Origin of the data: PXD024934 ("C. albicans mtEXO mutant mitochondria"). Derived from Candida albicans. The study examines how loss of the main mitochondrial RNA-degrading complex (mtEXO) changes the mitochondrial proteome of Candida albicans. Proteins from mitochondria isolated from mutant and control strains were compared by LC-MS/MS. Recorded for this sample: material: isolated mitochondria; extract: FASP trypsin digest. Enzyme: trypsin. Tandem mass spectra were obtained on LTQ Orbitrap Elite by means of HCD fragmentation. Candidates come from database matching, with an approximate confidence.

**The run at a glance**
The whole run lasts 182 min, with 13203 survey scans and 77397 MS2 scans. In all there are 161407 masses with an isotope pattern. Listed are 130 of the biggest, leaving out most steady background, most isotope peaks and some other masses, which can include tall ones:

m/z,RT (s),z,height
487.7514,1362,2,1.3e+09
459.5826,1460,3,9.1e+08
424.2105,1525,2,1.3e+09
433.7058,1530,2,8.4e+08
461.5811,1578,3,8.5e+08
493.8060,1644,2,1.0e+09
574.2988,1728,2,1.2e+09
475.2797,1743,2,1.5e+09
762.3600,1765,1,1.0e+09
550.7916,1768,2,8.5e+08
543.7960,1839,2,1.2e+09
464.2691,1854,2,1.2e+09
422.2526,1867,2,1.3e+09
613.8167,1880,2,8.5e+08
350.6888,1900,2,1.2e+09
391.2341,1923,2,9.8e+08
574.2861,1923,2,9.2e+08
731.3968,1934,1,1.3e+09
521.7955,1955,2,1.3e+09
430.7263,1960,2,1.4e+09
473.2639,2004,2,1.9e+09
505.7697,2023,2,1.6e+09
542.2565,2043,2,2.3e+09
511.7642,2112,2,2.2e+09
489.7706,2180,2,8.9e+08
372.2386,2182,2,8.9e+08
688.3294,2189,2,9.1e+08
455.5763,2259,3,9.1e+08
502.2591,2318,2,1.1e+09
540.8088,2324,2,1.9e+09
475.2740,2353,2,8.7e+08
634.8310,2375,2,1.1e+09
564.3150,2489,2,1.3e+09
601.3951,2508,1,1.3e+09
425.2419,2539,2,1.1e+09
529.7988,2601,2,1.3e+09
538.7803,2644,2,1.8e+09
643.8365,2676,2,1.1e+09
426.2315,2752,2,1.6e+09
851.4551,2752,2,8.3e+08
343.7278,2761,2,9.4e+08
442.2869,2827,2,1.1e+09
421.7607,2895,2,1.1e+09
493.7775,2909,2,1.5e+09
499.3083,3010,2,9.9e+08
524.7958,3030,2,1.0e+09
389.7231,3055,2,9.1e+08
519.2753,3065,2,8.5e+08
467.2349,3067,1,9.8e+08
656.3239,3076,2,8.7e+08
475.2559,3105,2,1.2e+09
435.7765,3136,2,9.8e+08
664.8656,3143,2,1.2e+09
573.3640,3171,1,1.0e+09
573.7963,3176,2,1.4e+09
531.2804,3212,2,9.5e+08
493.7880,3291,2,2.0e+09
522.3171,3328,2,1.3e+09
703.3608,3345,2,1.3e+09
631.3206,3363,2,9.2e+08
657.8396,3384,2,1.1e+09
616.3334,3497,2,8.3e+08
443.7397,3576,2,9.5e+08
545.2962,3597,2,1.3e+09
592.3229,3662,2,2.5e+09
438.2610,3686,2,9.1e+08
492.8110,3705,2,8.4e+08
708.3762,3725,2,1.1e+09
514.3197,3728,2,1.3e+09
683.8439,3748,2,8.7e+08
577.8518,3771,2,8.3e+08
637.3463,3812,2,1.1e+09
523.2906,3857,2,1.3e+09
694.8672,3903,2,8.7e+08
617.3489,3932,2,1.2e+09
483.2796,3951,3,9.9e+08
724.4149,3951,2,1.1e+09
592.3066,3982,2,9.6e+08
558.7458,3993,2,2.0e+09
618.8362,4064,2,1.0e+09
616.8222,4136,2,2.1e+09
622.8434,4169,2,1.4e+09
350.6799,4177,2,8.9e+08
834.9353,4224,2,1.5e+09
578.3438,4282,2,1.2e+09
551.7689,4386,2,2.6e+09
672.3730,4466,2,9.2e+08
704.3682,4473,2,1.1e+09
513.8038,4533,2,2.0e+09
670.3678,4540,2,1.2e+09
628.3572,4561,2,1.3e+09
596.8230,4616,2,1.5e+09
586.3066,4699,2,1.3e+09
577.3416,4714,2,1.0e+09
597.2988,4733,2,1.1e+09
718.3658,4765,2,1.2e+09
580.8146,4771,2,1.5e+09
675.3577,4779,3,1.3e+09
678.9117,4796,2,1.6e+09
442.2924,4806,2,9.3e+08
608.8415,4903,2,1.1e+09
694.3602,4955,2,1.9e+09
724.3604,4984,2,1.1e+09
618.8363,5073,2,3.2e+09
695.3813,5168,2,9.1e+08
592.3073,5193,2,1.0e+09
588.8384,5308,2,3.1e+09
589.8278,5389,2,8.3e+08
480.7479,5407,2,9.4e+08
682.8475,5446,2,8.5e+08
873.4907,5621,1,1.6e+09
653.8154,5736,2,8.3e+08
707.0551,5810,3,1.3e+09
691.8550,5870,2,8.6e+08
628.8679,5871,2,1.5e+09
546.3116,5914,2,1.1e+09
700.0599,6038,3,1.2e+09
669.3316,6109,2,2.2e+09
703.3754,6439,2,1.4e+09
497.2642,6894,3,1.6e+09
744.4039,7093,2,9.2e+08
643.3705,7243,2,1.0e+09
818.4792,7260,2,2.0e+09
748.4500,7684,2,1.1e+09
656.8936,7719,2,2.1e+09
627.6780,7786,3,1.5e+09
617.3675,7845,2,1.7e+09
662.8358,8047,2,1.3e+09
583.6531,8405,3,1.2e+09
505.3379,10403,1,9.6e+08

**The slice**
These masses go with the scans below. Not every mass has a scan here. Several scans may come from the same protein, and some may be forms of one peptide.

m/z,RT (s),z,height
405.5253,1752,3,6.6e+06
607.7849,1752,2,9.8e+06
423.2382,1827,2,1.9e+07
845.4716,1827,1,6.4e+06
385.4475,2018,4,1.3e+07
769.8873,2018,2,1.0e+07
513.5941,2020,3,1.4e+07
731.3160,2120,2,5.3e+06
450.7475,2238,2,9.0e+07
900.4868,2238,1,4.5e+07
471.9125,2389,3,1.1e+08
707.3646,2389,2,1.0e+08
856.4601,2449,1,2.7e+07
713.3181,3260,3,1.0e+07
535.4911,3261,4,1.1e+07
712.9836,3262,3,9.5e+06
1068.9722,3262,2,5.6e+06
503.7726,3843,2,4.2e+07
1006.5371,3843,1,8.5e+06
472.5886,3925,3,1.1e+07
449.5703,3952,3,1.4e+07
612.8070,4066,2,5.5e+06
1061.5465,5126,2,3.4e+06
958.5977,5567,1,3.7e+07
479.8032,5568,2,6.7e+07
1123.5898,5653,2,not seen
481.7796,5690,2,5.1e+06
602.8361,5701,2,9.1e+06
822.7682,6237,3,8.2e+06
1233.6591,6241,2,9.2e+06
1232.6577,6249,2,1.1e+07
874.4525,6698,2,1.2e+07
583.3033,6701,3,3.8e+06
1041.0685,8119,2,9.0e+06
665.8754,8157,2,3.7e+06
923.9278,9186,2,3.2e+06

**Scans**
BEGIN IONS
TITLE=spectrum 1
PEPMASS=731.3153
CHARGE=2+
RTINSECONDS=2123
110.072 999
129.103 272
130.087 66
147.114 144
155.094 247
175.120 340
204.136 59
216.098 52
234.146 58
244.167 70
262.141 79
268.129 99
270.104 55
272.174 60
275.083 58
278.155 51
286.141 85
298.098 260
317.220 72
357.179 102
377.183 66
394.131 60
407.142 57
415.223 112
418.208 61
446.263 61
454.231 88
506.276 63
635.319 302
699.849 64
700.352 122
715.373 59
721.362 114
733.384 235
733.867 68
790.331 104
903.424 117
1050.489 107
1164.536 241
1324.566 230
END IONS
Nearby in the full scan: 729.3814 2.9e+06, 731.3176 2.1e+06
Fragment ions:
175.120  y1
418.208  y3
790.331  y6
903.424  y7
1050.489  y8
1164.536  y9
1324.566  y10
298.098  b2
394.131  b3-H2O
270.104  a2
275.083  int. C[Carbamidomethyl]N
357.179  int. LNE
110.072  immonium H
Putative IDs:
- HC[Carbamidomethyl]NFLNEENER: 99%

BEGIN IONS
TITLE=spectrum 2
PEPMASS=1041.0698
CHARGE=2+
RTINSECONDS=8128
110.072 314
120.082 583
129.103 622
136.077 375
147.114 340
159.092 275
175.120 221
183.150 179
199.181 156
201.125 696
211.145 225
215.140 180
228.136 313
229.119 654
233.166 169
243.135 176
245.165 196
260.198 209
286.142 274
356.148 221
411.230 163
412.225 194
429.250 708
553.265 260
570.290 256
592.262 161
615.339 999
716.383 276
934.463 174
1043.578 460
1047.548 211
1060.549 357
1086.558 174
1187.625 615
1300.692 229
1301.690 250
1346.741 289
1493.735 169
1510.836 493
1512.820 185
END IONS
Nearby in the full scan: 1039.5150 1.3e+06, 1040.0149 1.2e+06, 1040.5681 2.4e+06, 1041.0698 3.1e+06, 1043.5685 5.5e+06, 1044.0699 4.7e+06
Fragment ions:
147.114  y1
260.198  y2
615.339  y5
716.383  y6
1086.558  y9
1187.625  y10
1300.692  y11
1510.836  y13
229.119  b2
570.290  b5
129.103  y1-H2O
553.265  b5-NH3
1346.741  b12-H2O
201.125  a2
183.150  int. PL-CO
211.145  int. PL
215.140  int. IT
228.136  int. LN
243.135  int. EI
356.148  int. PEE
1301.690  y11 13C
Putative IDs:
- DILNNPLITEQLTPEEIK at M+1: 99%

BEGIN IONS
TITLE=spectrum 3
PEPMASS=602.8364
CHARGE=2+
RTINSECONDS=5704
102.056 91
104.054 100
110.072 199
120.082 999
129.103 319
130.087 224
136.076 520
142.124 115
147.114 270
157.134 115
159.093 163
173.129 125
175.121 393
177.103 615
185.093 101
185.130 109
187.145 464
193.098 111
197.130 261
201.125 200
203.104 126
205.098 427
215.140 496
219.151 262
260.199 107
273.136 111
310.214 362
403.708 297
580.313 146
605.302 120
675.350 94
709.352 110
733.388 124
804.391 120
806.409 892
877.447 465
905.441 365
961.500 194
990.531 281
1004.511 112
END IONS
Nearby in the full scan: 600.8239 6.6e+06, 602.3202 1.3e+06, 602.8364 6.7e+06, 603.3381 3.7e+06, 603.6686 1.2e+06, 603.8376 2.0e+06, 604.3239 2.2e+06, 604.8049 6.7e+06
Fragment ions:
175.121  y1
580.313  y4
709.352  y5
806.409  y6
403.708  y6²⁺
877.447  y7
990.531  y8
215.140  b2
197.130  b2-H2O
310.214  b3-H2O
187.145  a2
157.134  int. IA-CO
185.130  int. IA
102.056  immonium E
136.076  immonium Y
Putative IDs:
- LTIAPEEYLR: 99%

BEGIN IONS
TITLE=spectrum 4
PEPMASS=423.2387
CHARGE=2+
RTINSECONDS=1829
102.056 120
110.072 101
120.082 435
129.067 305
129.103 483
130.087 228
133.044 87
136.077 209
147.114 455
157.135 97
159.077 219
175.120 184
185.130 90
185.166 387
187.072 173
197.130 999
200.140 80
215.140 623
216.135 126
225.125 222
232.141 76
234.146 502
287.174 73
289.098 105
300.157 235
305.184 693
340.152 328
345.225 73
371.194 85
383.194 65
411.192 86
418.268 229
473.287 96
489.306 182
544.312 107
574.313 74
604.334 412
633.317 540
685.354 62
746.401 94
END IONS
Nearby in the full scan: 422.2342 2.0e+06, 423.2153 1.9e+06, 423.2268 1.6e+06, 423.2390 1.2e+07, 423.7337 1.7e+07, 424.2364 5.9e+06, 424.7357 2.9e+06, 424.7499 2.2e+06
Fragment ions:
175.120  y1
232.141  y2
345.225  y3
473.287  y4
633.317  y5
746.401  y6
185.166  a2
133.044  immonium C(cam)
Putative IDs:
- VIC[Carbamidomethyl]QIGR: 90%

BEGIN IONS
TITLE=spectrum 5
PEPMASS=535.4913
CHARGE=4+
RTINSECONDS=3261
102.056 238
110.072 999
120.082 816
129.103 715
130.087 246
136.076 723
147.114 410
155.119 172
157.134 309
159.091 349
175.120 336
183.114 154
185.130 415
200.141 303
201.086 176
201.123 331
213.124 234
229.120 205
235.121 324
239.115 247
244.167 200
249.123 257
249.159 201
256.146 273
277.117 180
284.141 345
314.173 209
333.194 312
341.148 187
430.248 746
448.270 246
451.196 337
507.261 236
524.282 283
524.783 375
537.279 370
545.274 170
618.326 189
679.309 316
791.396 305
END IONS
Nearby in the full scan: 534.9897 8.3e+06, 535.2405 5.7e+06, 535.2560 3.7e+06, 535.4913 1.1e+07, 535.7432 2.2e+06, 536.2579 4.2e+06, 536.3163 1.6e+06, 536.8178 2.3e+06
Fragment ions:
147.114  y1
333.194  y2
430.248  y3
545.274  y4
229.120  b2
679.309  b6
129.103  y1-H2O
130.087  y1-NH3
201.123  a2
451.196  int. THPD
102.056  immonium E
110.072  immonium H
136.076  immonium Y
159.091  immonium W
Putative IDs:
- VETHPDPHTDYNDADPWK at M+2: 90%

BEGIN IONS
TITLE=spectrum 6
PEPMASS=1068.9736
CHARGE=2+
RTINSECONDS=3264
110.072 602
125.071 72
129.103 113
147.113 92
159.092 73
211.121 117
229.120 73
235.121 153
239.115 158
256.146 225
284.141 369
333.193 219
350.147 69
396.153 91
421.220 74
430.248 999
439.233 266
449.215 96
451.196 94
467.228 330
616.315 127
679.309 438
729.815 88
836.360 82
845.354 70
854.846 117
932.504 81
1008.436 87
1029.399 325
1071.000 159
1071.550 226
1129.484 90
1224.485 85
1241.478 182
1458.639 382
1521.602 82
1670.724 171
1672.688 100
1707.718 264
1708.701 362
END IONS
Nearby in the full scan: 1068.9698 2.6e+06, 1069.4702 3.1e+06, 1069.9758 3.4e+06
Fragment ions:
147.113  y1
333.193  y2
430.248  y3
616.315  y5
1008.436  y8
1458.639  y12
729.815  y12²⁺
1670.724  y14
229.120  b2
467.228  b4
679.309  b6
1129.484  b10
1521.602  b13
1707.718  b15
129.103  y1-H2O
449.215  b4-H2O
845.354  b15-H2O²⁺
439.233  a4
211.121  int. TH-CO
235.121  int. HP
239.115  int. TH
256.146  int. PW-CO
284.141  int. PW
350.147  int. HPD
451.196  int. THPD
110.072  immonium H
159.092  immonium W
Putative IDs:
- VETHPDPHTDYNDADPWK: 90%

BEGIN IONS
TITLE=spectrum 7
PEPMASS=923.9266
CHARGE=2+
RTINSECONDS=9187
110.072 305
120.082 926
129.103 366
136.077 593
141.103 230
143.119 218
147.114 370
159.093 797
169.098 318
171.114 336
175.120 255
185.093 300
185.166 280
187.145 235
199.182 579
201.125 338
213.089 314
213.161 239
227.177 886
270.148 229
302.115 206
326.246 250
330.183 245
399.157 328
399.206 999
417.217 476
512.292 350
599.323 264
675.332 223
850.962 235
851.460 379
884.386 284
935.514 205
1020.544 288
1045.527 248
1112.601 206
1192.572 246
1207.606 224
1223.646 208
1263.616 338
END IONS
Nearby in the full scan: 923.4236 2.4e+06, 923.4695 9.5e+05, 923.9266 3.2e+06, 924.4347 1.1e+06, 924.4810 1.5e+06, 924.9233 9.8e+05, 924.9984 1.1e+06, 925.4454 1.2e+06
Fragment ions:
147.114  y1
675.332  y6
1045.527  y10
213.089  b2
129.103  y1-H2O
185.093  a2
159.093  immonium W
Putative IDs:
- DPWEC[Carbamidomethyl]LADALGNDELK at M+1: 45%

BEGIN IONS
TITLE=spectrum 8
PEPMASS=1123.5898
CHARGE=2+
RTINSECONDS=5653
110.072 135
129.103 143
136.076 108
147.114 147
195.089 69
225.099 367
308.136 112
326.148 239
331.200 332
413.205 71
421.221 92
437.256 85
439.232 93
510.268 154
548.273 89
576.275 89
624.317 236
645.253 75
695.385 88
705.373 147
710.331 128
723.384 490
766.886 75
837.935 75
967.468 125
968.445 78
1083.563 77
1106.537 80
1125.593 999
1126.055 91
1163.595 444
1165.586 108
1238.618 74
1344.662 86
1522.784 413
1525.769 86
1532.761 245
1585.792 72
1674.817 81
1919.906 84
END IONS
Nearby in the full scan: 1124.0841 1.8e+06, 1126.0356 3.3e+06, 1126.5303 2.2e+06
Fragment ions:
147.114  y1
710.331  y5
967.468  y8
1163.595  y10
1522.784  y13
225.099  b2
326.148  b3
439.232  b4
510.268  b5
624.317  b6
723.384  b7
129.103  y1-H2O
308.136  b3-H2O
421.221  b4-H2O
705.373  b7-H2O
695.385  a7
110.072  immonium H
136.076  immonium Y
Putative IDs:
- SHTLANVPYVPVGTVQC[Carbamidomethyl]QFK at M+1: 90%

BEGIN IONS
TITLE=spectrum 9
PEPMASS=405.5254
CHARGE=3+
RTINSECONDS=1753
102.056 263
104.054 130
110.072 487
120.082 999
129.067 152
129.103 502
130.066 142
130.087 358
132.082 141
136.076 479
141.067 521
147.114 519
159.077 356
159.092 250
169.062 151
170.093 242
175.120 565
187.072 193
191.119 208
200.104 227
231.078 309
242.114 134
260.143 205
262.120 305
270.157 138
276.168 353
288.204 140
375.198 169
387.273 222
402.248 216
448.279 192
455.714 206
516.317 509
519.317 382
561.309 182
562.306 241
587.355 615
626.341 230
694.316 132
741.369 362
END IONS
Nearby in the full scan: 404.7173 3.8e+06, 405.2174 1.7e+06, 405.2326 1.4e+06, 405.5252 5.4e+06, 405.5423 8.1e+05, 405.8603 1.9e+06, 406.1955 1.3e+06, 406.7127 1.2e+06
Fragment ions:
175.120  y1
402.248  y3
270.157  y4²⁺
626.341  y5
741.369  y6
187.072  b2
455.714  y7-NH3²⁺
169.062  b2-H2O
159.077  a2
102.056  immonium E
110.072  immonium H
159.092  immonium W
Putative IDs:
- GETWDSHQVR: 99%

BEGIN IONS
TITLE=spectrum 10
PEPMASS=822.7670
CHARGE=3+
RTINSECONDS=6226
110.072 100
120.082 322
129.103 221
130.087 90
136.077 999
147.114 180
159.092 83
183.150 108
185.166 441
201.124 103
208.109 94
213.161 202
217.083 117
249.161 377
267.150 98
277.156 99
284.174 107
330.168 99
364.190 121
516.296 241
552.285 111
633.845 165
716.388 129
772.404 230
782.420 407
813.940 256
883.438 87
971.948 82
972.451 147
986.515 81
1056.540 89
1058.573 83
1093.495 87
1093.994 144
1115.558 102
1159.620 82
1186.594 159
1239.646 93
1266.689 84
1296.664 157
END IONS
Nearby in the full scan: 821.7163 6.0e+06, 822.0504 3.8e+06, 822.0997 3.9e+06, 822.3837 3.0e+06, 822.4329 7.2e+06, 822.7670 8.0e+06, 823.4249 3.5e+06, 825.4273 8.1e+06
Fragment ions:
147.114  y1
284.174  y2
772.404  y6
1239.646  y10
1296.664  y11
213.161  b2
129.103  y1-H2O
130.087  y1-NH3
267.150  y2-NH3
883.438  y7-NH3
185.166  a2
330.168  int. SEL
110.072  immonium H
136.077  immonium Y
Putative IDs:
- IVSELAEGAGQLGPLEQPYDIHK at M+2: 90%

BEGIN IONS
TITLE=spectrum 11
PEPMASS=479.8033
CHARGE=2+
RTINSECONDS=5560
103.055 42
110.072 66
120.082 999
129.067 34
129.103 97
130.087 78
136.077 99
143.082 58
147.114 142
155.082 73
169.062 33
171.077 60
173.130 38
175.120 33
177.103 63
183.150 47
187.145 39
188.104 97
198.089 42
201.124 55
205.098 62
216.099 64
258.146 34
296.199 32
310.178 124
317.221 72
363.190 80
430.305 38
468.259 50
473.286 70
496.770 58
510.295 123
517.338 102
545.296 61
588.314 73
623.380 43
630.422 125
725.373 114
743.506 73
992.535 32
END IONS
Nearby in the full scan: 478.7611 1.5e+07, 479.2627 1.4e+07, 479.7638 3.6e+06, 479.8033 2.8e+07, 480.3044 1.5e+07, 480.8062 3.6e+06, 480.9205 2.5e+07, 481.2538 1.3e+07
Fragment ions:
147.114  y1
317.221  y3
430.305  y4
517.338  y5
630.422  y6
743.506  y7
216.099  b2
129.103  y1-H2O
130.087  y1-NH3
198.089  b2-H2O
188.104  a2
258.146  int. SLG
Putative IDs:
- NTLLSLGLK: 99%

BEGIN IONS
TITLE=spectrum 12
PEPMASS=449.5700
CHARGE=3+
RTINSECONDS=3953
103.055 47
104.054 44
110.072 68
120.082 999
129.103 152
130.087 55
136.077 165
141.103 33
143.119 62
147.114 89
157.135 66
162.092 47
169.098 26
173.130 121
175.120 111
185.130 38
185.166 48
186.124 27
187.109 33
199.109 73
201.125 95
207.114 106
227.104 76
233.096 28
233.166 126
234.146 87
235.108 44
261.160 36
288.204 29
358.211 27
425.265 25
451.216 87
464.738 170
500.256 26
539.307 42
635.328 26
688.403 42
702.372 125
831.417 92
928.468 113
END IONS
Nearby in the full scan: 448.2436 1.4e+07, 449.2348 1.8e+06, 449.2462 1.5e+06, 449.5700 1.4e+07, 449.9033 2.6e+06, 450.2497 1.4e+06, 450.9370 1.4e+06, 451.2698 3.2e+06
Fragment ions:
175.120  y1
288.204  y2
425.265  y3
539.307  y4
702.372  y5
831.417  y6
928.468  y7
464.738  y7²⁺
500.256  y8²⁺
235.108  b2
207.114  a2
141.103  int. AP-CO
157.135  int. LA-CO
169.098  int. AP
173.130  int. SL-CO
185.130  int. LA
199.109  int. PE-CO
201.125  int. SL
227.104  int. PE
110.072  immonium H
120.082  immonium F
136.077  immonium Y
Putative IDs:
- FSLAPEYNHIR: 99%

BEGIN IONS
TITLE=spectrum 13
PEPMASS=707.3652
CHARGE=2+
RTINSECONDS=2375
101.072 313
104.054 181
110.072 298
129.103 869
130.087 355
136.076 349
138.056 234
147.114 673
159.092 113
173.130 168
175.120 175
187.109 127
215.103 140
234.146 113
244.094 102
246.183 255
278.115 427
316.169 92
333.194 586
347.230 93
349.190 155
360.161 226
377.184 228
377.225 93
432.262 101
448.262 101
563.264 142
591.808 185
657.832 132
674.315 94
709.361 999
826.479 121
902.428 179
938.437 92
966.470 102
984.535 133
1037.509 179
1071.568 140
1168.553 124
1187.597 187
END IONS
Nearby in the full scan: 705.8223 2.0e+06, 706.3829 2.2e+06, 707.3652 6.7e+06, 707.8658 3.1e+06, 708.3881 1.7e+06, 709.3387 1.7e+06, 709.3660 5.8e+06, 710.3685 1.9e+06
Fragment ions:
147.114  y1
246.183  y2
377.225  y3
448.262  y4
984.535  y9
1071.568  y10
657.832  y12²⁺
215.103  b2
966.470  b9
1037.509  b10
1168.553  b11
129.103  y1-H2O
130.087  y1-NH3
591.808  y11-NH3²⁺
187.109  a2
316.169  int. LAM
101.072  immonium Q
104.054  immonium M
110.072  immonium H
Putative IDs:
- VDQSSAHQLAMVK: 99%

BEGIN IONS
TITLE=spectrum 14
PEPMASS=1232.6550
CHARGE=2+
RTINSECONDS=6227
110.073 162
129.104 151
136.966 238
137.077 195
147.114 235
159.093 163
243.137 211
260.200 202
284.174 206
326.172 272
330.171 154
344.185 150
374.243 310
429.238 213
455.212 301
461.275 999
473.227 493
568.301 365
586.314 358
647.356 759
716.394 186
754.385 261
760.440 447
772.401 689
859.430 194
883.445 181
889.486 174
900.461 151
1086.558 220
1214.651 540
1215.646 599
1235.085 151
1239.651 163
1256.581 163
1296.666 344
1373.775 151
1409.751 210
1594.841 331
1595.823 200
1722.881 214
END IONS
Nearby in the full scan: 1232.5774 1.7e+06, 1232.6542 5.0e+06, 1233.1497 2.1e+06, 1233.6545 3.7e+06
Fragment ions:
147.114  y1
284.174  y2
772.401  y6
900.461  y7
1239.651  y10
1296.666  y11
1409.751  y12
1594.841  y14
1722.881  y16
429.238  b4
129.104  y1-H2O
754.385  y6-H2O
883.445  y7-NH3
330.171  int. SEL
110.073  immonium H
Putative IDs:
- IVSELAEGAGQLGPLEQPYDIHK: 90%

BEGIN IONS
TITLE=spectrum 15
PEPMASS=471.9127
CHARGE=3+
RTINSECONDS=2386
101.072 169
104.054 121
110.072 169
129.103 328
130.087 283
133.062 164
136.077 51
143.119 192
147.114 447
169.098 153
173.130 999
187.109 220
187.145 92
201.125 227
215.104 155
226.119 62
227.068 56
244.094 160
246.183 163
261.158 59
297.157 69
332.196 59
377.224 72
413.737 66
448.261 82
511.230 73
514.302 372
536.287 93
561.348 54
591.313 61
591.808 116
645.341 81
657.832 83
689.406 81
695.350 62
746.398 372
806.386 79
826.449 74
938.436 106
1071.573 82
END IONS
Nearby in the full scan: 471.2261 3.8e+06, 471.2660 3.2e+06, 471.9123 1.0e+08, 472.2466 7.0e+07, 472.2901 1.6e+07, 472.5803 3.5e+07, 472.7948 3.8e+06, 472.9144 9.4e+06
The same neutral mass as scan 13, in a different charge state and at about the same time. Recurring here: scan 13's b2, y1, y2, y3, y4, y10 and y12²⁺.
Fragment ions:
147.114  y1
246.183  y2
377.224  y3
448.261  y4
561.348  y5
689.406  y6
413.737  y7²⁺
1071.573  y10
536.287  y10²⁺
657.832  y12²⁺
215.104  b2
129.103  y1-H2O
130.087  y1-NH3
591.313  y11-H2O²⁺
591.808  y11-NH3²⁺
187.109  a2
101.072  immonium Q
104.054  immonium M
110.072  immonium H
Putative IDs:
- VDQSSAHQLAMVK: 99%

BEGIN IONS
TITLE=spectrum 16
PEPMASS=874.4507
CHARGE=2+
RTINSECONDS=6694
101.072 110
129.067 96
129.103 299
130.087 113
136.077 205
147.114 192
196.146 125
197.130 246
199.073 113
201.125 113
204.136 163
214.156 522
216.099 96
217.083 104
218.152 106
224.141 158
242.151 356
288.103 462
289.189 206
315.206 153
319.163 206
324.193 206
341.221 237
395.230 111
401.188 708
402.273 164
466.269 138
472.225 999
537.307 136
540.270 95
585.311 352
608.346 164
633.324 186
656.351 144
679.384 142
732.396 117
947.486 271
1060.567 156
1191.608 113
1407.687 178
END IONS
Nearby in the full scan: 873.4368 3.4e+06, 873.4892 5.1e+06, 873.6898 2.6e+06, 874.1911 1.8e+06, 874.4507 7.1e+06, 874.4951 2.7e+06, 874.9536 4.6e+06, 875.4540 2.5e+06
Fragment ions:
147.114  y1
204.136  y2
319.163  y3
633.324  y6
732.396  y7
947.486  y9
1060.567  y10
1191.608  y11
1407.687  y13
242.151  b2
341.221  b3
129.103  y1-H2O
130.087  y1-NH3
224.141  b2-H2O
324.193  b3-NH3
540.270  b5-NH3
101.072  a1
214.156  a2
Putative IDs:
- QLVSEMLSQVNTVDGK: 99%

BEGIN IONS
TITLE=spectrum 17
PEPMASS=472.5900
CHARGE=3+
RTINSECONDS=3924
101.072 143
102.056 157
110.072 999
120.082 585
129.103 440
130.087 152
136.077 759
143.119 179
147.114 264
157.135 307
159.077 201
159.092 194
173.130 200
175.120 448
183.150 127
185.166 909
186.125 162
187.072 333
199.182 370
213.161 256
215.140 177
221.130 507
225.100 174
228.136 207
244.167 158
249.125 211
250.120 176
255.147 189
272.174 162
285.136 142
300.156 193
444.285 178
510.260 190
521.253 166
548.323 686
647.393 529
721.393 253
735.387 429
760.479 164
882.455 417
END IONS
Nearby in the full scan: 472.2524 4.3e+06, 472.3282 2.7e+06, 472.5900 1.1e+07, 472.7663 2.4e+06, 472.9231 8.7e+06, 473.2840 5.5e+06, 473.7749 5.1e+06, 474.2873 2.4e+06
Fragment ions:
175.120  y1
521.253  y4
735.387  y6
882.455  y7
510.260  y8²⁺
213.161  b2
185.166  a2
110.072  immonium H
120.082  immonium F
Putative IDs:
- VLPSHFTIVC[Carbamidomethyl]SR: 99%

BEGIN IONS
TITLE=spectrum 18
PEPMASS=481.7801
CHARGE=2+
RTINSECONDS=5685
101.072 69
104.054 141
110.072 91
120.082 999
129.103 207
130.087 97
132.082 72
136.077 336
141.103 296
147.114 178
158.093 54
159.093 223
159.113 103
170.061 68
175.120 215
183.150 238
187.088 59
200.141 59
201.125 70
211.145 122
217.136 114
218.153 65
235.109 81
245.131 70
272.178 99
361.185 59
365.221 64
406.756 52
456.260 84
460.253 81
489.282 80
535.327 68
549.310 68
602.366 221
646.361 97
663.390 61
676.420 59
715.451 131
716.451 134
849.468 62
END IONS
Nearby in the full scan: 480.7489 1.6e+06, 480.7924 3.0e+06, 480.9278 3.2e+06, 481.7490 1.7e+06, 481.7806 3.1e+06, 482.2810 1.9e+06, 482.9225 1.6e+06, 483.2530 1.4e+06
Fragment ions:
147.114  y1
218.153  y2
365.221  y3
535.327  y5
663.390  y6
849.468  y7
129.103  y1-H2O
130.087  y1-NH3
200.141  y2-H2O
201.125  y2-NH3
646.361  y6-NH3
272.178  a2
101.072  immonium Q
120.082  immonium F
159.093  immonium W
Putative IDs:
- IWQGLFAK: 99%

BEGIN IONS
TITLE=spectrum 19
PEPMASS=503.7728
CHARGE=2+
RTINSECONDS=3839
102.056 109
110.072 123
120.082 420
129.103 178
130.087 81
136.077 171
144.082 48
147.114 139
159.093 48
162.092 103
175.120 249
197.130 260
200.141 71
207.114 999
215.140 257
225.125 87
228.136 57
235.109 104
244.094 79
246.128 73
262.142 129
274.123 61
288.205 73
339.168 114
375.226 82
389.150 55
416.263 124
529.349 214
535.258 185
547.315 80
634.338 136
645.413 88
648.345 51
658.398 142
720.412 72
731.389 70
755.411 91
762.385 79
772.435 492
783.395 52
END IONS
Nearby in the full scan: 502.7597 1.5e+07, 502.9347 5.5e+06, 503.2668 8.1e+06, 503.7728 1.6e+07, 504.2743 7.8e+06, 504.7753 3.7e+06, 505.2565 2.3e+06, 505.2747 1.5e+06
Fragment ions:
175.120  y1
288.205  y2
416.263  y3
529.349  y4
658.398  y5
772.435  y6
235.109  b2
755.411  y6-NH3
207.114  a2
244.094  int. NE
102.056  immonium E
120.082  immonium F
Putative IDs:
- SFNELQIR: 99%
Likely co-fragmented peptide: ELNIC[Carbamidomethyl]LDK, charge 2, m/z 502.76; its peaks: y1 147.114, y2 262.142, y3 375.226, y4 535.258, y5 648.345, y6 762.385

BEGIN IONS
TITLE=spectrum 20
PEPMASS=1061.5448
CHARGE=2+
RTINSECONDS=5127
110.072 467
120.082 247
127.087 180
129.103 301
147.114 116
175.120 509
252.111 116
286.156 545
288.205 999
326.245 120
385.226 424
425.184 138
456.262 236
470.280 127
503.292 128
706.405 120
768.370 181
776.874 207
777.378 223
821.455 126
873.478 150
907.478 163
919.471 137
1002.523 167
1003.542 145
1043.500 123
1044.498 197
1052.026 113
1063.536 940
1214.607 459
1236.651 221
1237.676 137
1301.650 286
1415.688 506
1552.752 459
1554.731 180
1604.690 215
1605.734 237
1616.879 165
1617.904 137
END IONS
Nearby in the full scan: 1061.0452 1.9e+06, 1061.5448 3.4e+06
Fragment ions:
175.120  y1
503.292  y4
873.478  y7
1002.523  y8
1214.607  y10
1301.650  y11
1415.688  y12
1552.752  y13
776.874  y13²⁺
286.156  b2
385.226  b3
456.262  b4
706.405  b6
907.478  b8
768.370  y13-NH3²⁺
1052.026  parent-H2O²⁺
252.111  int. HN
470.280  int. WVAL
110.072  immonium H
777.378  y13²⁺ 13C
Putative IDs:
- VWVALHNSPDEQIETLNR at M+1: 99%

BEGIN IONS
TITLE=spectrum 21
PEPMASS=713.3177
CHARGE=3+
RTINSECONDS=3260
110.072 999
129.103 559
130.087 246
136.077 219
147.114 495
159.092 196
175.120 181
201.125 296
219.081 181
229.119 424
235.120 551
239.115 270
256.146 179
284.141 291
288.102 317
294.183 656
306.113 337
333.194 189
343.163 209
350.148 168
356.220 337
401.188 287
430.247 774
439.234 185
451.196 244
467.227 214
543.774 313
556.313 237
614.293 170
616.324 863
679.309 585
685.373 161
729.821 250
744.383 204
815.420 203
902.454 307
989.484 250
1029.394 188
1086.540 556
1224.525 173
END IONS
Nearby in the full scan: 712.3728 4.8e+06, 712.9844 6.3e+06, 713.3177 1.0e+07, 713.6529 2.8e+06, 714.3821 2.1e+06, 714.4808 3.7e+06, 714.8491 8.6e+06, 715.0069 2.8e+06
Fragment ions:
147.114  y1
333.194  y2
430.247  y3
1224.525  y10
729.821  y12²⁺
229.119  b2
467.227  b4
679.309  b6
129.103  y1-H2O
130.087  y1-NH3
201.125  a2
439.234  a4
350.148  int. HPD
451.196  int. THPD
110.072  immonium H
136.077  immonium Y
159.092  immonium W
Putative IDs:
- VETHPDPHTDYNDADPWK at M+1: 90%

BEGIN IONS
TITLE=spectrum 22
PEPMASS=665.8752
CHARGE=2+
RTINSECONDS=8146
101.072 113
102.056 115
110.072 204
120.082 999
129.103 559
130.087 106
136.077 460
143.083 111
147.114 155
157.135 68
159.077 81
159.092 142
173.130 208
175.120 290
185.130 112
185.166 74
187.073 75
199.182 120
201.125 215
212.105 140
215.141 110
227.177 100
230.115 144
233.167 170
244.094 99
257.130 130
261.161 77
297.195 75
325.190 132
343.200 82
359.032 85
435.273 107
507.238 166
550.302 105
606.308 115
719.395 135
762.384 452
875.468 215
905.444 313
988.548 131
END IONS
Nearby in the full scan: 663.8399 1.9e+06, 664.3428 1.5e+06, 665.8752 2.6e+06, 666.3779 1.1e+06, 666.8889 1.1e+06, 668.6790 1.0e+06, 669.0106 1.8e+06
Fragment ions:
175.120  y1
435.273  y3
550.302  y4
762.384  y6
875.468  y7
988.548  y8
143.083  b2
230.115  b3
343.200  b4
212.105  b3-H2O
325.190  b4-H2O
120.082  immonium F
Putative IDs:
- AASLLLPDDFLR: 99%

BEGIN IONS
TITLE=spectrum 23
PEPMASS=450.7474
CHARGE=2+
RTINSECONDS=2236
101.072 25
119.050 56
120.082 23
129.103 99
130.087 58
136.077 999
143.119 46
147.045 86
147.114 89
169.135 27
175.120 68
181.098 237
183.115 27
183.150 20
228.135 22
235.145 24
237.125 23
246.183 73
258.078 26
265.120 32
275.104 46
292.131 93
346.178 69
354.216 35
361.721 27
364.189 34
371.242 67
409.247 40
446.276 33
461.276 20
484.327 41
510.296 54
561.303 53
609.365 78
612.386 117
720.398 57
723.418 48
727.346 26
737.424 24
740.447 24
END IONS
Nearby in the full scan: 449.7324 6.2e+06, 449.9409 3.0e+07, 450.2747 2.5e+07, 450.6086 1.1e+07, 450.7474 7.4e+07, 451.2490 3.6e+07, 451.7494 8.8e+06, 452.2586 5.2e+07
Fragment ions:
147.114  y1
246.183  y2
409.247  y3
510.296  y4
609.365  y5
737.424  y6
292.131  b2
129.103  y1-H2O
130.087  y1-NH3
720.398  y6-NH3
275.104  b2-NH3
228.135  int. QV
237.125  int. TY-CO
265.120  int. TY
346.178  int. VTY-H2O
364.189  int. VTY
101.072  immonium Q
136.077  immonium Y
Putative IDs:
- YQVTYVK: 99%

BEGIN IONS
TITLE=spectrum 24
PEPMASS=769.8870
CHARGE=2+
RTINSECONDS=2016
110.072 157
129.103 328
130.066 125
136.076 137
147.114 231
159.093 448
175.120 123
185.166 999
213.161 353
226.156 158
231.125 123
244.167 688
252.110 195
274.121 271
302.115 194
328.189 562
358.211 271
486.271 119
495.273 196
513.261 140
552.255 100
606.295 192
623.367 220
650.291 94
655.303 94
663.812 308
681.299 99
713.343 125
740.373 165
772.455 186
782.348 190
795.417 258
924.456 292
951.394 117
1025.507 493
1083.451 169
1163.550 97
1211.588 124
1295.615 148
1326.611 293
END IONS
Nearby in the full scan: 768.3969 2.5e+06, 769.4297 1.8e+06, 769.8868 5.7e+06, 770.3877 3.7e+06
Fragment ions:
147.114  y1
244.167  y2
358.211  y3
495.273  y4
623.367  y5
795.417  y7
924.456  y8
1025.507  y9
513.261  y9²⁺
1211.588  y10
606.295  y10²⁺
1326.611  y11
663.812  y11²⁺
713.343  y12²⁺
213.161  b2
328.189  b3
1295.615  b11
129.103  y1-H2O
226.156  y2-H2O
655.303  y11-NH3²⁺
1163.550  b10-H2O
185.166  a2
252.110  int. HN
274.121  int. DW-CO
302.115  int. DW
110.072  immonium H
159.093  immonium W
Putative IDs:
- LVDWTEGDKHNPK: 99%

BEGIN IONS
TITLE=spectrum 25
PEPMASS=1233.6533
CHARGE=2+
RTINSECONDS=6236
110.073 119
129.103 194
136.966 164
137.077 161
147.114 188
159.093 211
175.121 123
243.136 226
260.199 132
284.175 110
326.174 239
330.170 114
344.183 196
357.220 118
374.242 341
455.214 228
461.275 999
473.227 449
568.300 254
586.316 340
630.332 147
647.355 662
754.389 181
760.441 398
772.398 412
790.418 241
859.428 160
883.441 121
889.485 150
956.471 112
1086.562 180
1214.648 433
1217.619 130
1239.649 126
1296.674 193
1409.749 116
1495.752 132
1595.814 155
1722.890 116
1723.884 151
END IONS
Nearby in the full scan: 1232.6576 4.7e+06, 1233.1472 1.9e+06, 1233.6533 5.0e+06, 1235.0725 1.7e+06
Fragment ions:
147.114  y1
284.175  y2
772.398  y6
1239.649  y10
1296.674  y11
1409.749  y12
1722.890  y16
129.103  y1-H2O
754.389  y6-H2O
883.441  y7-NH3
110.073  immonium H
1723.884  y16 13C
Putative IDs:
- IVSELAEGAGQLGPLEQPYDIHK at M+2: 85%
- IVSELAEGAGQ[Deamidated]LGPLEQPYDIHK at M+1: 5%

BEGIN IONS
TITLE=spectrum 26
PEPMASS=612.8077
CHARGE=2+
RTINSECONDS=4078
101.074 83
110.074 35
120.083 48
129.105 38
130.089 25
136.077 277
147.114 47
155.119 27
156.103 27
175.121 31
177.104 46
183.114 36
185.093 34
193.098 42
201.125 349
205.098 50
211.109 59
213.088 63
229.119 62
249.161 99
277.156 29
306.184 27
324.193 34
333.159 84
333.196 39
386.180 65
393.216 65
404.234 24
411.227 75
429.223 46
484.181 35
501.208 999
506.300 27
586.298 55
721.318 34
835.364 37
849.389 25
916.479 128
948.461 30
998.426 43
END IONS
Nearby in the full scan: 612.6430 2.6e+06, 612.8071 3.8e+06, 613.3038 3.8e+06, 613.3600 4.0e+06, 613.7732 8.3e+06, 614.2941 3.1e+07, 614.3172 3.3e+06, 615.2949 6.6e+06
Fragment ions:
147.114  y1
849.389  y7
948.461  y8
277.156  b2
249.161  a2
136.077  immonium Y
Putative IDs:
- YLVDTEDIEK: 90%

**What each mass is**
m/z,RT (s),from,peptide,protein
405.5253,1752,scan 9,GETWDSHQVR,OCT1
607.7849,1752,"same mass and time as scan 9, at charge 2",GETWDSHQVR,OCT1
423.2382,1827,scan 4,VIC[Carbamidomethyl]QIGR,OCT1
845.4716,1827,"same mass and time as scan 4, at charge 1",VIC[Carbamidomethyl]QIGR,OCT1
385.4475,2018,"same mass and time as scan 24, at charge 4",LVDWTEGDKHNPK,NAG3
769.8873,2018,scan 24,LVDWTEGDKHNPK,NAG3
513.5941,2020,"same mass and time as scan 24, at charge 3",LVDWTEGDKHNPK,NAG3
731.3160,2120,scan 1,HC[Carbamidomethyl]NFLNEENER,Uncharacterized protein (Q5A0N4)
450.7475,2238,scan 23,YQVTYVK,MRPL33
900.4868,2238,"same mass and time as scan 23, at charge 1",YQVTYVK,MRPL33
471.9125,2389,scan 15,VDQSSAHQLAMVK,MRPL33
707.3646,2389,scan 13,VDQSSAHQLAMVK,MRPL33
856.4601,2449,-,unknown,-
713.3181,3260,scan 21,VETHPDPHTDYNDADPWK at M+1,NAG3
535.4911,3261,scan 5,VETHPDPHTDYNDADPWK at M+2,NAG3
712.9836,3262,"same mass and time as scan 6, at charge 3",VETHPDPHTDYNDADPWK,NAG3
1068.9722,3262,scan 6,VETHPDPHTDYNDADPWK,NAG3
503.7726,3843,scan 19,SFNELQIR,NAG3 (or a close relative)
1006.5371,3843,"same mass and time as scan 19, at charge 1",SFNELQIR,NAG3 (or a close relative)
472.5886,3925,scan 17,VLPSHFTIVC[Carbamidomethyl]SR,OCT1
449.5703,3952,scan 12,FSLAPEYNHIR,OCT1
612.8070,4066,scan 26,YLVDTEDIEK,Uncharacterized protein (Q5A0N4)
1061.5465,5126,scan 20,VWVALHNSPDEQIETLNR at M+1,OCT1
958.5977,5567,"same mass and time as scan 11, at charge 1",NTLLSLGLK,MRPL33
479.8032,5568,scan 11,NTLLSLGLK,MRPL33
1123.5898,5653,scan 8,SHTLANVPYVPVGTVQC[Carbamidomethyl]QFK at M+1,Uncharacterized protein (Q5A0N4)
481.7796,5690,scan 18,IWQGLFAK,OCT1
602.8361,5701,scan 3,LTIAPEEYLR,Uncharacterized protein (Q5A0N4)
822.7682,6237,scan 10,IVSELAEGAGQLGPLEQPYDIHK at M+2,NAG3
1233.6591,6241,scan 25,IVSELAEGAGQLGPLEQPYDIHK at M+2,NAG3
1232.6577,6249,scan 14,IVSELAEGAGQLGPLEQPYDIHK,NAG3
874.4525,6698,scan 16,QLVSEMLSQVNTVDGK,OCT1
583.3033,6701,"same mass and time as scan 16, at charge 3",QLVSEMLSQVNTVDGK,OCT1
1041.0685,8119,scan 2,DILNNPLITEQLTPEEIK at M+1,OCT1
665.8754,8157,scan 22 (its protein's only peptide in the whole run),AASLLLPDDFLR,STU1 (rests on one peptide)
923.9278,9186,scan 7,DPWEC[Carbamidomethyl]LADALGNDELK at M+1 (only a guess),"OCT1, if the peptide is right"

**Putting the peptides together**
- Scans 1, 3, 8 and 26: 4 peptides of Uncharacterized protein (CAALFM_C203170WA, Q5A0N4). These scans cover residues 120-139, 190-210 and 221-230 of its 236 residues.
- Scans 2, 4, 9, 12, 16, 17, 18 and 20: 8 peptides of Mitochondrial intermediate peptidase (OCT1, Q59RK9). These scans cover residues 33-43, 97-112, 175-192, 302-319, 453-462, 487-498, 609-615 and 722-729 of its 783 residues. Scan 7 may belong here too.
- Scans 5, 6, 10, 14, 19, 21, 24 and 25: 4 peptides of Major facilitator superfamily multidrug transporter NAG3 (NAG3, A0A1D8PQG0). These scans cover residues 43-83, 94-106 and 319-326 of its 561 residues. 1 of the peptides could also come from a close relative.
- Scans 11, 13, 15 and 23: 3 peptides of Large ribosomal subunit protein uL30m (MRPL33, A0A1D8PJ23). These scans cover residues 27-35 and 38-57 of its 96 residues.